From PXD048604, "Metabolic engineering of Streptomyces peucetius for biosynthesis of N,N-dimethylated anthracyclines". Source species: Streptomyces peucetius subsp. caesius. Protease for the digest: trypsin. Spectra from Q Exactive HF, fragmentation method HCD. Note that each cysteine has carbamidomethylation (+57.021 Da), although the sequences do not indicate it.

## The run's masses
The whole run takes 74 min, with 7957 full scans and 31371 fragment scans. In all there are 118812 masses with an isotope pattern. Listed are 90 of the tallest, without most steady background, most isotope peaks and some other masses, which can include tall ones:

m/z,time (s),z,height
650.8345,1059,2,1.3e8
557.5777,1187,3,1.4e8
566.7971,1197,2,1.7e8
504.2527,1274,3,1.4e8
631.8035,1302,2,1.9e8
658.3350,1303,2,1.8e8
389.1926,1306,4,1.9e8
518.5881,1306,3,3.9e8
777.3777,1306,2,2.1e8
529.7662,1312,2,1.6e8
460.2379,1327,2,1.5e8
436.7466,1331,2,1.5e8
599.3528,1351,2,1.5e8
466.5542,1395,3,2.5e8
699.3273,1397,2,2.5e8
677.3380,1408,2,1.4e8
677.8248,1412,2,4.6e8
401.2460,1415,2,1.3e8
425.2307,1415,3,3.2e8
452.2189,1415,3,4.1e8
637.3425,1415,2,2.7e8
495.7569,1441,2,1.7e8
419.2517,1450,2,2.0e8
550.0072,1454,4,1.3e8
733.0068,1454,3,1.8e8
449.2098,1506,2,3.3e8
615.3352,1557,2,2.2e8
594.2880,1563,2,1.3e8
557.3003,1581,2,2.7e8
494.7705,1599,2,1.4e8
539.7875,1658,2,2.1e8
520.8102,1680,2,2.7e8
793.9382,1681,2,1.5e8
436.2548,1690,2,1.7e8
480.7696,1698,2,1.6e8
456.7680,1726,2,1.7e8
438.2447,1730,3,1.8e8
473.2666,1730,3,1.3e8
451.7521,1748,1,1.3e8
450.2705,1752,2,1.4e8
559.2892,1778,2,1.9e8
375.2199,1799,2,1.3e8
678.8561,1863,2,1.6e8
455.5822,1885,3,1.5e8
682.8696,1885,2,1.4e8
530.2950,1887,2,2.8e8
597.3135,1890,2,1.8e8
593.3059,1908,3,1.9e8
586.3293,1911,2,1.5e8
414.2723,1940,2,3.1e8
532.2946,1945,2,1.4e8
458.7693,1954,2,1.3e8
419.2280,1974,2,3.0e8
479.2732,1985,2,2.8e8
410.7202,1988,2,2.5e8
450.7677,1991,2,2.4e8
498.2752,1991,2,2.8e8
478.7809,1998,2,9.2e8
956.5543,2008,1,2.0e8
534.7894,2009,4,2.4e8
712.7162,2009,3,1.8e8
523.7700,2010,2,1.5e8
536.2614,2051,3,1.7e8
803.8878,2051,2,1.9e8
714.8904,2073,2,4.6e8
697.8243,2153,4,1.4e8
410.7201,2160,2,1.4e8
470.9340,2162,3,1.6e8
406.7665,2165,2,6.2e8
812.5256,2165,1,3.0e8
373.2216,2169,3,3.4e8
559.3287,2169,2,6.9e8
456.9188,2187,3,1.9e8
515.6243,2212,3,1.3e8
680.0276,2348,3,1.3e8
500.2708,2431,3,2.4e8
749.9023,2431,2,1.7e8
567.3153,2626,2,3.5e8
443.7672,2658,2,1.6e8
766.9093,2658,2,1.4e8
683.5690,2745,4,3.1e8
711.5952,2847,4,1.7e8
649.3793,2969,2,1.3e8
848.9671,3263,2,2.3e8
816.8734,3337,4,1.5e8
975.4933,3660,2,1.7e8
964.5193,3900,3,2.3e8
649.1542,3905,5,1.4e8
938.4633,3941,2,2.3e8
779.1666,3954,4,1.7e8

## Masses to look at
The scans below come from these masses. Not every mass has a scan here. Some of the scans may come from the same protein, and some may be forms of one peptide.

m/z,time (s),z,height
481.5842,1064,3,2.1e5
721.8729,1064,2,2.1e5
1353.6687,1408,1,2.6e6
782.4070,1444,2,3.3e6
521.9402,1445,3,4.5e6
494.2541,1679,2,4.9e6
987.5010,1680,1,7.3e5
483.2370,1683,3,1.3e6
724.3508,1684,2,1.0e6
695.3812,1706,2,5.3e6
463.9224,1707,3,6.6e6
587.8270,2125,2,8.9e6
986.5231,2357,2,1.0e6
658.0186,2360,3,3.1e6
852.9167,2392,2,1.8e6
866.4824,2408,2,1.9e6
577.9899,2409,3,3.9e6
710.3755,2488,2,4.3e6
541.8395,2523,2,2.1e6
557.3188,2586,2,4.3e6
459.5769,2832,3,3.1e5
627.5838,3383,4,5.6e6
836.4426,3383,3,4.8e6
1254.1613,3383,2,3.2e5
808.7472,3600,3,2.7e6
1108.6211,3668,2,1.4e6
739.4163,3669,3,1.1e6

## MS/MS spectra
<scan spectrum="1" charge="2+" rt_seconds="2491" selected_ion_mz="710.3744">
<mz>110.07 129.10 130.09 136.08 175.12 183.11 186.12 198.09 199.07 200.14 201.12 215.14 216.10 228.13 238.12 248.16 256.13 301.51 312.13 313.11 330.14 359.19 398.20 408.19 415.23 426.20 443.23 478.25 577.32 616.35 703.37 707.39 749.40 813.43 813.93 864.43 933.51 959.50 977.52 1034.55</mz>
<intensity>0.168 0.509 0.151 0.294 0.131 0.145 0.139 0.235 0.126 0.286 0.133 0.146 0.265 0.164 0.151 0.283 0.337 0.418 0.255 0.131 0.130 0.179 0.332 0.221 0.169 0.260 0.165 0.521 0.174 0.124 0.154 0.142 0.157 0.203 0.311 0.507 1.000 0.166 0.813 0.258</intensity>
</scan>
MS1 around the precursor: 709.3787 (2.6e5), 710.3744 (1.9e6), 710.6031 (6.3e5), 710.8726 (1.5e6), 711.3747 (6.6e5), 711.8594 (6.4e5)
Sequence: GGTNILDTAVTETK (99%)
Source protein: Alanine--tRNA ligase (alaS, A0ABY6I5S0)
Marked peaks: y(2) = 248.16; y(4) = 478.25; y(5) = 577.32; y(7) = 749.40; y(8) = 864.43; y(9) = 977.52; b(3) = 216.10; b(4) = 330.14; b(5) = 443.23; y(1)-H2O = 129.10; y(1)-NH3 = 130.09; y(3)-H2O = 359.19; y(9)-H2O = 959.50; b(3)-H2O = 198.09; b(4)-H2O = 312.13; b(4)-NH3 = 313.11; b(5)-NH3 = 426.20; a(5) = 415.23; internal VT-H2O = 183.11; internal NI-CO = 200.14; internal VT = 201.12; internal NI = 228.13

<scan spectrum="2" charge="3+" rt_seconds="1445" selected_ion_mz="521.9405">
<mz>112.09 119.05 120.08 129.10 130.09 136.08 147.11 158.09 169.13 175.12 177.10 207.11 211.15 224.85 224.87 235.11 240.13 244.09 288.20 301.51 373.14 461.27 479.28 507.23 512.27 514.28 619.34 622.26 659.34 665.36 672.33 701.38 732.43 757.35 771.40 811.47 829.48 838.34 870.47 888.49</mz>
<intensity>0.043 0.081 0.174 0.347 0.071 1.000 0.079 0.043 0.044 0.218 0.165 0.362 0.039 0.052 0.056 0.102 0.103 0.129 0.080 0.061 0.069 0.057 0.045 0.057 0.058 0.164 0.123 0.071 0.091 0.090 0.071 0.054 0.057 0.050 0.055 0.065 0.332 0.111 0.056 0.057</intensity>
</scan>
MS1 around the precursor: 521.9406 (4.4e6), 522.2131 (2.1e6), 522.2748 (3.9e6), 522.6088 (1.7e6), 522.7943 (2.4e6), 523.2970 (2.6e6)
Sequence: YANEEKPLGTAGSVK (99%)
Marked peaks: y(1) = 147.11; y(5) = 461.27; y(7) = 619.34; y(8) = 732.43; y(9) = 829.48; y(10)++ = 479.28; y(13)++ = 665.36; b(2) = 235.11; y(1)-H2O = 129.10; y(1)-NH3 = 130.09; y(9)-H2O = 811.47; a(2) = 207.11; internal PL = 211.15; internal NE = 244.09; internal NEE = 373.14; Y immonium = 136.08

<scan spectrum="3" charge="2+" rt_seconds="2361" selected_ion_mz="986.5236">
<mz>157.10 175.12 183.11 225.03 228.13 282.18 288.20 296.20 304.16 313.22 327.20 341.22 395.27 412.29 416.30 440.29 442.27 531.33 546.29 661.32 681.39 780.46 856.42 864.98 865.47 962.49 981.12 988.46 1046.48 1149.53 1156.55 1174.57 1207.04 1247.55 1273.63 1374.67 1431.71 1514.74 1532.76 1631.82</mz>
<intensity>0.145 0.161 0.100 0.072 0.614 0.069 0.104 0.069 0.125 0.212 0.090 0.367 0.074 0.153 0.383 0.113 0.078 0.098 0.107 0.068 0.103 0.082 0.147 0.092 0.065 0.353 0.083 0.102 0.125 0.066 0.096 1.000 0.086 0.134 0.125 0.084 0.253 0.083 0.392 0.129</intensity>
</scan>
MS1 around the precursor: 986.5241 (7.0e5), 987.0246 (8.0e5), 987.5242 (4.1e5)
Sequence: GVALVTGTVPDGTSADDLRK (99%)
Source protein: Alanine--tRNA ligase (alaS, A0ABY6I5S0)
Marked peaks: y(3) = 416.30; y(4) = 531.33; y(9) = 962.49; y(11) = 1174.57; y(12) = 1273.63; y(13) = 1374.67; y(14) = 1431.71; y(15) = 1532.76; y(16) = 1631.82; b(2) = 157.10; b(3) = 228.13; b(4) = 341.22; b(5) = 440.29; y(11)-H2O = 1156.55; y(15)-H2O = 1514.74; b(8)-H2O = 681.39; b(9)-H2O = 780.46; a(4) = 313.22; a(5) = 412.29

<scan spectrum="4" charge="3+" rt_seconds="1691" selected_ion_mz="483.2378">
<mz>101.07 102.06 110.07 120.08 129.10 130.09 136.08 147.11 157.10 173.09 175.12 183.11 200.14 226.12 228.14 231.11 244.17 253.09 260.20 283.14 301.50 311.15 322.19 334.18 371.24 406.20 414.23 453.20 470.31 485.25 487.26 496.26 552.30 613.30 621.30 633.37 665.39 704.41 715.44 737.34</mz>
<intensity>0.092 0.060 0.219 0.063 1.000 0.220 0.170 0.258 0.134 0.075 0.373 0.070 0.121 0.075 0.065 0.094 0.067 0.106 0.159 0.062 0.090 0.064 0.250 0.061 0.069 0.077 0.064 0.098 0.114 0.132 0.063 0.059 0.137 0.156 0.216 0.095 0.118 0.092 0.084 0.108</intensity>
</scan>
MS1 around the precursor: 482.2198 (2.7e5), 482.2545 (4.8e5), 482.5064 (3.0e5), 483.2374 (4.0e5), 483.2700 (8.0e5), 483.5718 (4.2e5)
Sequence: VRNDQVDPSDFR (90%)
Marked peaks: y(1) = 175.12; y(2) = 322.19; y(5) = 621.30; y(5)++ = 311.15; b(4) = 485.25; b(5) = 613.30; b(2)-NH3++ = 120.08; Q immonium = 101.07

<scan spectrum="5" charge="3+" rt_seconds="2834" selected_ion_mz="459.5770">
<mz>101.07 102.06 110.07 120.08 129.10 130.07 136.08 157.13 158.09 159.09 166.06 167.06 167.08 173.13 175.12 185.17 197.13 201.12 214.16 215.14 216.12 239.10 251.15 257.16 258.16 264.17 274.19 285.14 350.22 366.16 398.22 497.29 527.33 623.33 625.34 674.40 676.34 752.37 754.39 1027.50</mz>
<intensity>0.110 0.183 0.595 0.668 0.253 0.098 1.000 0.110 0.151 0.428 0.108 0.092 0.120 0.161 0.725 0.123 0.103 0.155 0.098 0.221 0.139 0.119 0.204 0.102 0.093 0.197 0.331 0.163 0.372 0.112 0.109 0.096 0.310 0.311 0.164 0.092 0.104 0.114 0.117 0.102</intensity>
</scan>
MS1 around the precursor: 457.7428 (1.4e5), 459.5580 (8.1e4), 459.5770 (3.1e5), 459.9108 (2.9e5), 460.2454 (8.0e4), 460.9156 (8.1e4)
Sequence: VIHFQEYWVR (99%)
Source protein: Phosphoenolpyruvate transferase (cofD, A0ABY6I6A1)
Marked peaks: y(1) = 175.12; y(2) = 274.19; y(4) = 623.33; y(5) = 752.37; y(7) = 1027.50; b(3) = 350.22; b(4) = 497.29; b(5) = 625.34; b(6) = 754.39; y(1)-NH3 = 158.09; y(2)-NH3 = 257.16; a(2) = 185.17; internal IH = 251.15; internal HF = 285.14; internal IHF = 398.22; Q immonium = 101.07; E immonium = 102.06; H immonium = 110.07; F immonium = 120.08; Y immonium = 136.08; W immonium = 159.09

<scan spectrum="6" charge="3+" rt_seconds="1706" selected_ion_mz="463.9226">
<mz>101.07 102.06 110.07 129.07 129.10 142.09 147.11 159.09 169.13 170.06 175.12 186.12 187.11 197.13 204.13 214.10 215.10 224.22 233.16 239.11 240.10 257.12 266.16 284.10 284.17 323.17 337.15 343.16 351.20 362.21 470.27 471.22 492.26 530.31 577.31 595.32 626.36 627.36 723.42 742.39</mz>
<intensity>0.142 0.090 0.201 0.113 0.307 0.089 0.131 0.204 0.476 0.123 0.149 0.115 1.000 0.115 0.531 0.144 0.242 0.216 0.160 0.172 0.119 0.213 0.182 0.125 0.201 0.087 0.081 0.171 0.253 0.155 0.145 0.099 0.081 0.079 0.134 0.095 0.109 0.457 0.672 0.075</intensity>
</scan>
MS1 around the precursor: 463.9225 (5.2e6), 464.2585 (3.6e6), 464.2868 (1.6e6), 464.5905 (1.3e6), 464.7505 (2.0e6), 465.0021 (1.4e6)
Sequence: DVQQPVPGVSVHK (99%)
Source protein: Alanine--tRNA ligase (alaS, A0ABY6I5S0)
Marked peaks: y(1) = 147.11; y(2) = 284.17; y(4) = 470.27; y(6) = 626.36; y(7) = 723.42; y(7)++ = 362.21; b(2) = 215.10; b(3) = 343.16; b(4) = 471.22; y(1)-H2O = 129.10; y(2)-H2O = 266.16; a(2) = 187.11; internal PVPG = 351.20; internal PGVSVH = 577.31; Q immonium = 101.07; H immonium = 110.07

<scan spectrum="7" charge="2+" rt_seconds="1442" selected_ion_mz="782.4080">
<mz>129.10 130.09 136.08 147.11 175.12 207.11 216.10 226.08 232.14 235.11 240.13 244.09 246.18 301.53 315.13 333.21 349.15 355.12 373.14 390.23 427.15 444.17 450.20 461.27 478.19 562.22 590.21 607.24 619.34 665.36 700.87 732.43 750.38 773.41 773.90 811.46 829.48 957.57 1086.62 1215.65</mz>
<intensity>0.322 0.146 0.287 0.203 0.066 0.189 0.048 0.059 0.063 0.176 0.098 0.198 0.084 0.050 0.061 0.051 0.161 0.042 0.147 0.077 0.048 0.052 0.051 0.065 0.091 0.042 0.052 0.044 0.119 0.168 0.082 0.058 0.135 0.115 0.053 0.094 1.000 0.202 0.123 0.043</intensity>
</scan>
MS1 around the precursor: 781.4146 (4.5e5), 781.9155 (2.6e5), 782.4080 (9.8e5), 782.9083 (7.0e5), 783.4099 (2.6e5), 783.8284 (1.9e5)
Same neutral mass as scan 2, in a different charge state and at about the same time. Recurring here: that scan's b(2), y(1), y(5), y(7), y(8), y(9) and y(13)++.
Sequence: YANEEKPLGTAGSVK (99%)
Marked peaks: y(1) = 147.11; y(2) = 246.18; y(3) = 333.21; y(4) = 390.23; y(5) = 461.27; y(7) = 619.34; y(8) = 732.43; y(9) = 829.48; y(10) = 957.57; y(11) = 1086.62; y(12) = 1215.65; y(13)++ = 665.36; y(14)++ = 700.87; b(2) = 235.11; b(3) = 349.15; b(4) = 478.19; b(5) = 607.24; y(1)-H2O = 129.10; y(1)-NH3 = 130.09; y(9)-H2O = 811.46; b(5)-NH3 = 590.21; a(2) = 207.11; a(4) = 450.20; p-H2O++ = 773.41; p-NH3++ = 773.90; internal AGS = 216.10; internal NE-H2O = 226.08; internal NE = 244.09; internal ANE = 315.13; internal NEE-H2O = 355.12; internal NEE = 373.14; internal ANEE = 444.17; Y immonium = 136.08

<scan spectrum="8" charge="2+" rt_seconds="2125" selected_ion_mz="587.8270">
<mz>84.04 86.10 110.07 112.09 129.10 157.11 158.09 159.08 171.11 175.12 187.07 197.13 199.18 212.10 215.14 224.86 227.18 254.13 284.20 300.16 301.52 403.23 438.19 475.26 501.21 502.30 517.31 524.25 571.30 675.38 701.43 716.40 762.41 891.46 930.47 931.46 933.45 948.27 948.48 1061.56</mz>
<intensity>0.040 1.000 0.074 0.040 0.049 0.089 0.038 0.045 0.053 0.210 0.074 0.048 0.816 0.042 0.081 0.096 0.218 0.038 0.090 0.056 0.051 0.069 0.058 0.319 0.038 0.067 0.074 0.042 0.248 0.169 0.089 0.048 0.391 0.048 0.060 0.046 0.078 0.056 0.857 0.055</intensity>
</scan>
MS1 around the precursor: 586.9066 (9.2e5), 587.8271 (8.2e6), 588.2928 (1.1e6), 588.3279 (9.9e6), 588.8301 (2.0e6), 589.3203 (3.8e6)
Sequence: LLGESSIGSGVR (99%)
Source protein: Alanine--tRNA ligase (alaS, A0ABY6I5S0)
Marked peaks: y(1) = 175.12; y(7) = 675.38; y(8) = 762.41; y(9) = 891.46; y(10) = 948.48; y(11) = 1061.56; b(2) = 227.18; b(3) = 284.20; y(1)-H2O = 157.11; y(1)-NH3 = 158.09; y(10)-H2O = 930.47; a(2) = 199.18; internal GE-CO = 159.08; internal LG = 171.11; internal GE = 187.07; internal LGE = 300.16; E-H2O immonium = 84.04; L/I immonium = 86.10; R-NH3 immonium = 112.09

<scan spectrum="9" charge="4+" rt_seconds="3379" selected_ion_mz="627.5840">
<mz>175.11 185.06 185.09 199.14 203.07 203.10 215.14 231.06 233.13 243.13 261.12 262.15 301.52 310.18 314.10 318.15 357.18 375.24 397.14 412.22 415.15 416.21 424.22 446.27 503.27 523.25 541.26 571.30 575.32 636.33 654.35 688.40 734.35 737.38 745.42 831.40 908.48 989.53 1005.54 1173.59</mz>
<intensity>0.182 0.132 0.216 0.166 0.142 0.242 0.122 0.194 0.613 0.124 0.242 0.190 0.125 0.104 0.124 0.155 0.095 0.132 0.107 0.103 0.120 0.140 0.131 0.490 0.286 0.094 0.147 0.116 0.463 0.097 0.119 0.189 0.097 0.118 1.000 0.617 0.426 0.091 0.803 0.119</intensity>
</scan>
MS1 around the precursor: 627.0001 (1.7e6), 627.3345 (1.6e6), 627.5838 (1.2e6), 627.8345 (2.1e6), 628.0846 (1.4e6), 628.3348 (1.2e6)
Sequence: VVDDTTFTITLKDKVPYFNYK (90%)
Marked peaks: y(2) = 310.18; y(3) = 424.22; y(4) = 571.30; y(5) = 734.35; y(6) = 831.40; y(6)++ = 416.21; y(9) = 1173.59; y(16)++ = 989.53; b(2) = 199.14
Likely co-fragmented peptide: TTGGLELTTPYGLEAISR (3+, m/z 627.00): b(2) = 203.10; y(2) = 262.15; y(3) = 375.24; y(4) = 446.27; y(5) = 575.32; y(6) = 688.40; y(7) = 745.42; y(8) = 908.48; y(9) = 1005.54

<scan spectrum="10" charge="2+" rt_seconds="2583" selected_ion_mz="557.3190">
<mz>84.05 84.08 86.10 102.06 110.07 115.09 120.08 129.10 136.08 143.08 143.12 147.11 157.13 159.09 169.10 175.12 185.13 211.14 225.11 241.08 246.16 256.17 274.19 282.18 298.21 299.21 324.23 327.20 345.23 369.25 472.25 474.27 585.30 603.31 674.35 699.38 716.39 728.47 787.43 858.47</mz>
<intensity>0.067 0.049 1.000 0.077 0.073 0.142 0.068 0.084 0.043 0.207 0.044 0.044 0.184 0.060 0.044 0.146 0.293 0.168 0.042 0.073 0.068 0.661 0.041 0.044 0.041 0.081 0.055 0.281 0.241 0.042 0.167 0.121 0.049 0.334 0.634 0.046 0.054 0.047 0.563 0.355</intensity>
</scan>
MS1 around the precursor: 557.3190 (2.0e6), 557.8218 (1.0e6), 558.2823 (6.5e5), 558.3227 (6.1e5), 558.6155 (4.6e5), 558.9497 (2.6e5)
Sequence: AALALAEEVRA (99%)
Source protein: Phosphoenolpyruvate transferase (cofD, A0ABY6I6A1)
Marked peaks: y(2) = 246.16; y(3) = 345.23; y(4) = 474.27; y(5) = 603.31; y(6) = 674.35; y(7) = 787.43; y(8) = 858.47; b(2) = 143.08; b(3) = 256.17; b(4) = 327.20; y(5)-H2O = 585.30; a(2) = 115.09; a(4) = 299.21; internal AL-CO = 157.13; internal AL = 185.13; internal LAL = 298.21; internal ALAL = 369.25; E-H2O immonium = 84.05; L/I immonium = 86.10; E immonium = 102.06

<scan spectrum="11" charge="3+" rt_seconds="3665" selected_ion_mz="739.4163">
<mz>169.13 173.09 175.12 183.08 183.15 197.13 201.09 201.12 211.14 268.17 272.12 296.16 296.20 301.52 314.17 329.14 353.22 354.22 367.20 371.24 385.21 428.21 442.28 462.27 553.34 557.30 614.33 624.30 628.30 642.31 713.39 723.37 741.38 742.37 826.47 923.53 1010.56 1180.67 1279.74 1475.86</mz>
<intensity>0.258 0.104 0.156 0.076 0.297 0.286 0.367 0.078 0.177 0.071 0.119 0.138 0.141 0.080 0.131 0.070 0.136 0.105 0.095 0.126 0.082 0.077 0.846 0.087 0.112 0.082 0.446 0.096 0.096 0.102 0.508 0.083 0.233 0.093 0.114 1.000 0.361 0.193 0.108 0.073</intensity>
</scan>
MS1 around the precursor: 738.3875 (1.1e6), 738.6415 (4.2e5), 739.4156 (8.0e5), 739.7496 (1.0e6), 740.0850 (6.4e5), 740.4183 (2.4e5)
Sequence: EAIAEAGVPVVGLSPIVGDAPVR (99%)
Source protein: Phosphoenolpyruvate transferase (cofD, A0ABY6I6A1)
Marked peaks: y(1) = 175.12; y(3) = 371.24; y(4) = 442.28; y(6) = 614.33; y(7) = 713.39; y(8) = 826.47; y(9) = 923.53; y(9)++ = 462.27; y(10) = 1010.56; y(12) = 1180.67; y(13) = 1279.74; y(15) = 1475.86; b(2) = 201.09; b(3) = 314.17; b(4) = 385.21; b(7) = 642.31; b(8) = 741.38; y(3)-NH3 = 354.22; b(2)-H2O = 183.08; b(3)-H2O = 296.16; b(4)-H2O = 367.20; b(7)-H2O = 624.30; b(8)-H2O = 723.37; a(2) = 173.09; internal VP-CO = 169.13; internal PI-CO = 183.15; internal VP = 197.13; internal LS = 201.12; internal PI = 211.14; internal APV = 268.17; internal AEA = 272.12; internal VPV = 296.20; internal AEAG = 329.14; internal GVPV = 353.22

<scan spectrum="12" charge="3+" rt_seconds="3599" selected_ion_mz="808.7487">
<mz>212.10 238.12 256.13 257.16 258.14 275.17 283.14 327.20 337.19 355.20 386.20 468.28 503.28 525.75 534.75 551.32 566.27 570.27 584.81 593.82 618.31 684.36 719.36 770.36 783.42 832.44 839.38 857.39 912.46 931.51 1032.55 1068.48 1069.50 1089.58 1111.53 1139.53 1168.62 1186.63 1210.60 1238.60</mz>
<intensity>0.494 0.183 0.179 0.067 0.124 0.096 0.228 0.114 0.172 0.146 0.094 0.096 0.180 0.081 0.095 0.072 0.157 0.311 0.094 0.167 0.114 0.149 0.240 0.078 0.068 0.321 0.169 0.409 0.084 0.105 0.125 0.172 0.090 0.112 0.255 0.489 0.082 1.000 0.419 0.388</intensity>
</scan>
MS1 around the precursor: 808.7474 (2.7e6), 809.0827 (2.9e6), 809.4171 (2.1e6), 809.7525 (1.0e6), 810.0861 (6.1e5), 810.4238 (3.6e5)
Sequence: FRFDFGSPNAVPGTVLTDVEQK (99%)
Source protein: Alanine--tRNA ligase (alaS, A0ABY6I5S0)
Marked peaks: y(2) = 275.17; y(4) = 503.28; y(5) = 618.31; y(6) = 719.36; y(7) = 832.44; y(8) = 931.51; y(9) = 1032.55; y(10) = 1089.58; y(11) = 1186.63; y(11)++ = 593.82; b(4) = 566.27; b(6) = 770.36; b(7) = 857.39; b(9) = 1068.48; b(9)++ = 534.75; b(10) = 1139.53; b(10)++ = 570.27; b(11) = 1238.60; y(2)-H2O = 257.16; y(2)-NH3 = 258.14; y(3)-H2O = 386.20; y(11)-H2O = 1168.62; y(11)-H2O++ = 584.81; b(7)-H2O = 839.38; b(9)-H2O++ = 525.75; a(10) = 1111.53; a(11) = 1210.60; internal PN = 212.10; internal PGT-H2O = 238.12; internal PGT = 256.13; internal PNA = 283.14; internal VPGT = 355.20; internal PGTVL = 468.28

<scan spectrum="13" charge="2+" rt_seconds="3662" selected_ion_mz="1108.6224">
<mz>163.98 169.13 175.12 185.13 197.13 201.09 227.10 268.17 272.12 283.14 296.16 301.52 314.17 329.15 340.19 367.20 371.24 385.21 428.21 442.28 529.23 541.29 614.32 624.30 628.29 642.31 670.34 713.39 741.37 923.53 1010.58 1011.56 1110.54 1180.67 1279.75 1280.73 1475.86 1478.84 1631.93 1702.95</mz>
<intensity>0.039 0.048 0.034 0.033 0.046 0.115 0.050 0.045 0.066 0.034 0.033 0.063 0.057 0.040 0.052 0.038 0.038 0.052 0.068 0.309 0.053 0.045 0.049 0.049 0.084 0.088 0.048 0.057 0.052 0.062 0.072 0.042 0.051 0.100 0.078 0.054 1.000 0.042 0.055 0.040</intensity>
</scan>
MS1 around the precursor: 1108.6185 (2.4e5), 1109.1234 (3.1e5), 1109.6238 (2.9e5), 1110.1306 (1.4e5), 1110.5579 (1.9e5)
The same neutral mass as scan 11, in a different charge state and at about the same time. Recurring here: scan 11's y(4), y(6), y(7), y(9), y(10), y(12), y(13) and y(15).
Sequence: EAIAEAGVPVVGLSPIVGDAPVR (99%)
Source protein: Phosphoenolpyruvate transferase (cofD, A0ABY6I6A1)
Marked peaks: y(1) = 175.12; y(3) = 371.24; y(4) = 442.28; y(6) = 614.32; y(7) = 713.39; y(9) = 923.53; y(10) = 1010.58; y(12) = 1180.67; y(13) = 1279.75; y(15) = 1475.86; y(17) = 1631.93; y(18) = 1702.95; b(2) = 201.09; b(3) = 314.17; b(4) = 385.21; b(7) = 642.31; b(8) = 741.37; b(3)-H2O = 296.16; b(4)-H2O = 367.20; b(7)-H2O = 624.30; internal VP-CO = 169.13; internal AI = 185.13; internal VP = 197.13; internal APV = 268.17; internal AEA = 272.12; internal AEAG = 329.15

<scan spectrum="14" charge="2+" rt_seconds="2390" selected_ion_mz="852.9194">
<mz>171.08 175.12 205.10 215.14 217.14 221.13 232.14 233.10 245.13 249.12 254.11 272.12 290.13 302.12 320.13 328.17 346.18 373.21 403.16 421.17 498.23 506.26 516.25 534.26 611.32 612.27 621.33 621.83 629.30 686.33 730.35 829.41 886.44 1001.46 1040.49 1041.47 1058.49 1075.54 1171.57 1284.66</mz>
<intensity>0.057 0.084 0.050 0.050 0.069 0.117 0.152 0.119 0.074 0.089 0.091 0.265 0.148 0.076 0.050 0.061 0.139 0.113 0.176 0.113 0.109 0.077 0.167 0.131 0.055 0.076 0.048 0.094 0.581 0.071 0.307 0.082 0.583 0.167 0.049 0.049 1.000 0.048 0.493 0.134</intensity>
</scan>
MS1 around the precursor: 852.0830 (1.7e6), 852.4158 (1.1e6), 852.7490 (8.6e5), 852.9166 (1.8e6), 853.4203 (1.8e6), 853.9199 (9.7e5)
Sequence: TSTMLIGDGVTPGNEGR (99%)
Source protein: Alanine--tRNA ligase (alaS, A0ABY6I5S0)
Marked peaks: y(1) = 175.12; y(2) = 232.14; y(6) = 629.30; y(7) = 730.35; y(8) = 829.41; y(9) = 886.44; y(10) = 1001.46; y(11) = 1058.49; y(12) = 1171.57; y(13) = 1284.66; b(3) = 290.13; b(4) = 421.17; b(5) = 534.26; y(6)-NH3 = 612.27; b(2)-H2O = 171.08; b(3)-H2O = 272.12; b(4)-H2O = 403.16; b(5)-H2O = 516.25; a(5) = 506.26; internal TM-CO = 205.10; internal ML-CO = 217.14; internal TM = 233.10; internal ML = 245.13; internal STM-H2O = 302.12; internal STM = 320.13; internal TML-H2O = 328.17; internal TML = 346.18

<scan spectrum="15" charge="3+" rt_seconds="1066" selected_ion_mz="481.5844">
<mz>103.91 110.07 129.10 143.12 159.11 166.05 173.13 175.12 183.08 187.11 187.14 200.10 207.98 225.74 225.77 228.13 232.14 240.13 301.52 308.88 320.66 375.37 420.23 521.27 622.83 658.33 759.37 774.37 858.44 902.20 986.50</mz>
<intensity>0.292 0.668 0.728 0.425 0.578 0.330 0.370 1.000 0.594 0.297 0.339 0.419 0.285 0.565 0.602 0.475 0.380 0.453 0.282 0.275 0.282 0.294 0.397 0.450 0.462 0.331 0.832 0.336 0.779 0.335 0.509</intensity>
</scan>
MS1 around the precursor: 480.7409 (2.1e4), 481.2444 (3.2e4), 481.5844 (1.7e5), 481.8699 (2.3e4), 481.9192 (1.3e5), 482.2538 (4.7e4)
Sequence: AQGTVQVTHTGTSR (99%)
Source protein: Right-handed parallel beta-helix repeat-containing protein (OGH68_04070, A0ABY6I167)
Marked peaks: y(1) = 175.12; y(5) = 521.27; y(6) = 658.33; y(7) = 759.37; y(8) = 858.44; y(9) = 986.50; b(2) = 200.10; y(6)-H2O++ = 320.66; b(2)-NH3 = 183.08; internal VQ = 228.13; H immonium = 110.07

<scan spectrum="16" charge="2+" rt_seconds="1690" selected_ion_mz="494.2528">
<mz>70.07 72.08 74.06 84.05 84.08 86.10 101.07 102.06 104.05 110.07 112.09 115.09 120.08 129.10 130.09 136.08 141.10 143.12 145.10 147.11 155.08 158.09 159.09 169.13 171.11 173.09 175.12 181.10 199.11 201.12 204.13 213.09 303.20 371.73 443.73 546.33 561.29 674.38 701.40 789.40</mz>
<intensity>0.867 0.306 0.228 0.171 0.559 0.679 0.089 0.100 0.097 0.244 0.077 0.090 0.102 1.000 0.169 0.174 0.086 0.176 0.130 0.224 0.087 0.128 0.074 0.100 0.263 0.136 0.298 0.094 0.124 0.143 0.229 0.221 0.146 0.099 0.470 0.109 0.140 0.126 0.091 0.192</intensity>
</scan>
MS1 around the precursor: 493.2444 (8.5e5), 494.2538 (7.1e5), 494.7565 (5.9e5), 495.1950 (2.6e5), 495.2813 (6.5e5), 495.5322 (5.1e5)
Sequence: TPDIEEVGK (99%)
Source protein: Alanine--tRNA ligase (alaS, A0ABY6I5S0)
Marked peaks: y(1) = 147.11; y(2) = 204.13; y(3) = 303.20; y(5) = 561.29; y(6) = 674.38; y(7) = 789.40; y(8)++ = 443.73; b(2) = 199.11; y(1)-H2O = 129.10; y(1)-NH3 = 130.09; b(2)-H2O = 181.10; a(1) = 74.06; a(2) = 171.11; internal PD = 213.09; P immonium = 70.07; V immonium = 72.08; E-H2O immonium = 84.05; K-NH3 immonium = 84.08; L/I immonium = 86.10; E immonium = 102.06

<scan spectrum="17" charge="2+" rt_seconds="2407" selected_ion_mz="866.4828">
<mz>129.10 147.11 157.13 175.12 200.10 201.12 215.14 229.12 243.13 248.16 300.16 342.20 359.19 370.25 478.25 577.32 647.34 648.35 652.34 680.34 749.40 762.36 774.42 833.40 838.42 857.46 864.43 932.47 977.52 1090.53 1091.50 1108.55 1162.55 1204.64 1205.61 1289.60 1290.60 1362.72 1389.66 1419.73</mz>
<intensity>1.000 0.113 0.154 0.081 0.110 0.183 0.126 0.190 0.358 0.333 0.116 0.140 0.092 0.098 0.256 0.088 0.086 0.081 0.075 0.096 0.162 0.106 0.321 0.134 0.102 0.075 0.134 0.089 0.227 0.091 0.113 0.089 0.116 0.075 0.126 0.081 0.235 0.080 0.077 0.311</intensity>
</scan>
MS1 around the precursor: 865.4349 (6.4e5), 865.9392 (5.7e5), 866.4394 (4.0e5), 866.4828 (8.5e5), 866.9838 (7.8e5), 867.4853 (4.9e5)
Compared with scan 1, this peptide measures about 312.22 Da heavier. The peaks in common include scan 1's y(2), y(4), y(5), y(7), y(8) and y(9).
Sequence: ALKGGTNILDTAVTETK (99%)
Source protein: Alanine--tRNA ligase (alaS, A0ABY6I5S0)
Marked peaks: y(1) = 147.11; y(2) = 248.16; y(4) = 478.25; y(5) = 577.32; y(6) = 648.35; y(7) = 749.40; y(8) = 864.43; y(9) = 977.52; y(11) = 1204.64; y(13) = 1362.72; y(14) = 1419.73; y(15)++ = 774.42; b(4) = 370.25; y(1)-H2O = 129.10; y(3)-H2O = 359.19; a(2) = 157.13; internal ILD = 342.20

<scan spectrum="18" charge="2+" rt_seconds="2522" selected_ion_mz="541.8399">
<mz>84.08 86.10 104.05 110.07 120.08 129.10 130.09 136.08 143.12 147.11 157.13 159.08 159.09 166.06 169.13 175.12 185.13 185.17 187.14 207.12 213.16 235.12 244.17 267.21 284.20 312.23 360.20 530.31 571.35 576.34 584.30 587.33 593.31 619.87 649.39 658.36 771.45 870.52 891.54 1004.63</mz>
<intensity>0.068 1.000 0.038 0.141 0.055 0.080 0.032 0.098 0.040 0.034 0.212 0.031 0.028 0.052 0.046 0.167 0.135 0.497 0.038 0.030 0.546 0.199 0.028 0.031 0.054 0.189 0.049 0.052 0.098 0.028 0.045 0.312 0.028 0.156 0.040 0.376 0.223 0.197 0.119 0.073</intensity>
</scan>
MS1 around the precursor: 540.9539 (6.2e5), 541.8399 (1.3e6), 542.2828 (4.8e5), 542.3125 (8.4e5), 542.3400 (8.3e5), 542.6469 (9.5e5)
Sequence: IVVLAGGIGGAR (99%)
Source protein: Phosphoenolpyruvate transferase (cofD, A0ABY6I6A1)
Marked peaks: y(1) = 175.12; y(4) = 360.20; y(6) = 530.31; y(7) = 587.33; y(8) = 658.36; y(9) = 771.45; y(10) = 870.52; b(2) = 213.16; b(3) = 312.23; a(2) = 185.17; internal LA-CO = 157.13; internal LA = 185.13; internal VLA = 284.20; L/I immonium = 86.10

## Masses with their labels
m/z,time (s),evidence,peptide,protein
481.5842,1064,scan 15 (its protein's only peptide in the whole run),AQGTVQVTHTGTSR,Right-handed parallel beta-helix repeat-containing protein (A0ABY6I167) (rests on one peptide)
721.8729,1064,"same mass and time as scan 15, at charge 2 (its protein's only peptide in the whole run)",AQGTVQVTHTGTSR,Right-handed parallel beta-helix repeat-containing protein (A0ABY6I167) (rests on one peptide)
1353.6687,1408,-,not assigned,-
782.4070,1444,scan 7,YANEEKPLGTAGSVK,-
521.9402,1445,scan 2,YANEEKPLGTAGSVK,-
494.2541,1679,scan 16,TPDIEEVGK,alaS
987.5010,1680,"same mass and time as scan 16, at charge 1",TPDIEEVGK,alaS
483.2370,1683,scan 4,VRNDQVDPSDFR,-
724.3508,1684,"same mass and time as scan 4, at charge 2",VRNDQVDPSDFR,-
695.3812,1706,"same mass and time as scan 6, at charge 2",DVQQPVPGVSVHK,alaS
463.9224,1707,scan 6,DVQQPVPGVSVHK,alaS
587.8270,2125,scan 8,LLGESSIGSGVR,alaS
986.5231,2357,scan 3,GVALVTGTVPDGTSADDLRK,alaS
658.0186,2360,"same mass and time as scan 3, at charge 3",GVALVTGTVPDGTSADDLRK,alaS
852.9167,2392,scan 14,TSTMLIGDGVTPGNEGR,alaS
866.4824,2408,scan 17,ALKGGTNILDTAVTETK,alaS
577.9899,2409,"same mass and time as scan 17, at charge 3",ALKGGTNILDTAVTETK,alaS
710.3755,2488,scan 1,GGTNILDTAVTETK,alaS
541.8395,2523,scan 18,IVVLAGGIGGAR,cofD
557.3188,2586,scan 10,AALALAEEVRA,cofD
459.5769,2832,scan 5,VIHFQEYWVR,cofD
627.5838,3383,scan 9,VVDDTTFTITLKDKVPYFNYK,-
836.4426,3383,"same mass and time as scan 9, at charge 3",VVDDTTFTITLKDKVPYFNYK,-
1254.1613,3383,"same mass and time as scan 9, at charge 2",VVDDTTFTITLKDKVPYFNYK,-
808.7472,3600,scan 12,FRFDFGSPNAVPGTVLTDVEQK,alaS
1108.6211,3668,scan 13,EAIAEAGVPVVGLSPIVGDAPVR,cofD
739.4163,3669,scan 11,EAIAEAGVPVVGLSPIVGDAPVR,cofD

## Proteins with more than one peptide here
- Scans 1, 3, 6, 8, 12, 14, 16 and 17: 8 peptides of Alanine--tRNA ligase (alaS, A0ABY6I5S0). These scans cover residues 68-76, 287-303, 367-383, 531-543, 603-624, 691-702 and 779-798 of its 889 residues.
- Scans 5, 10, 11, 13 and 18: 4 peptides of Phosphoenolpyruvate transferase (cofD, A0ABY6I6A1). These scans cover residues 3-14, 151-160, 216-238 and 308-318 of its 318 residues.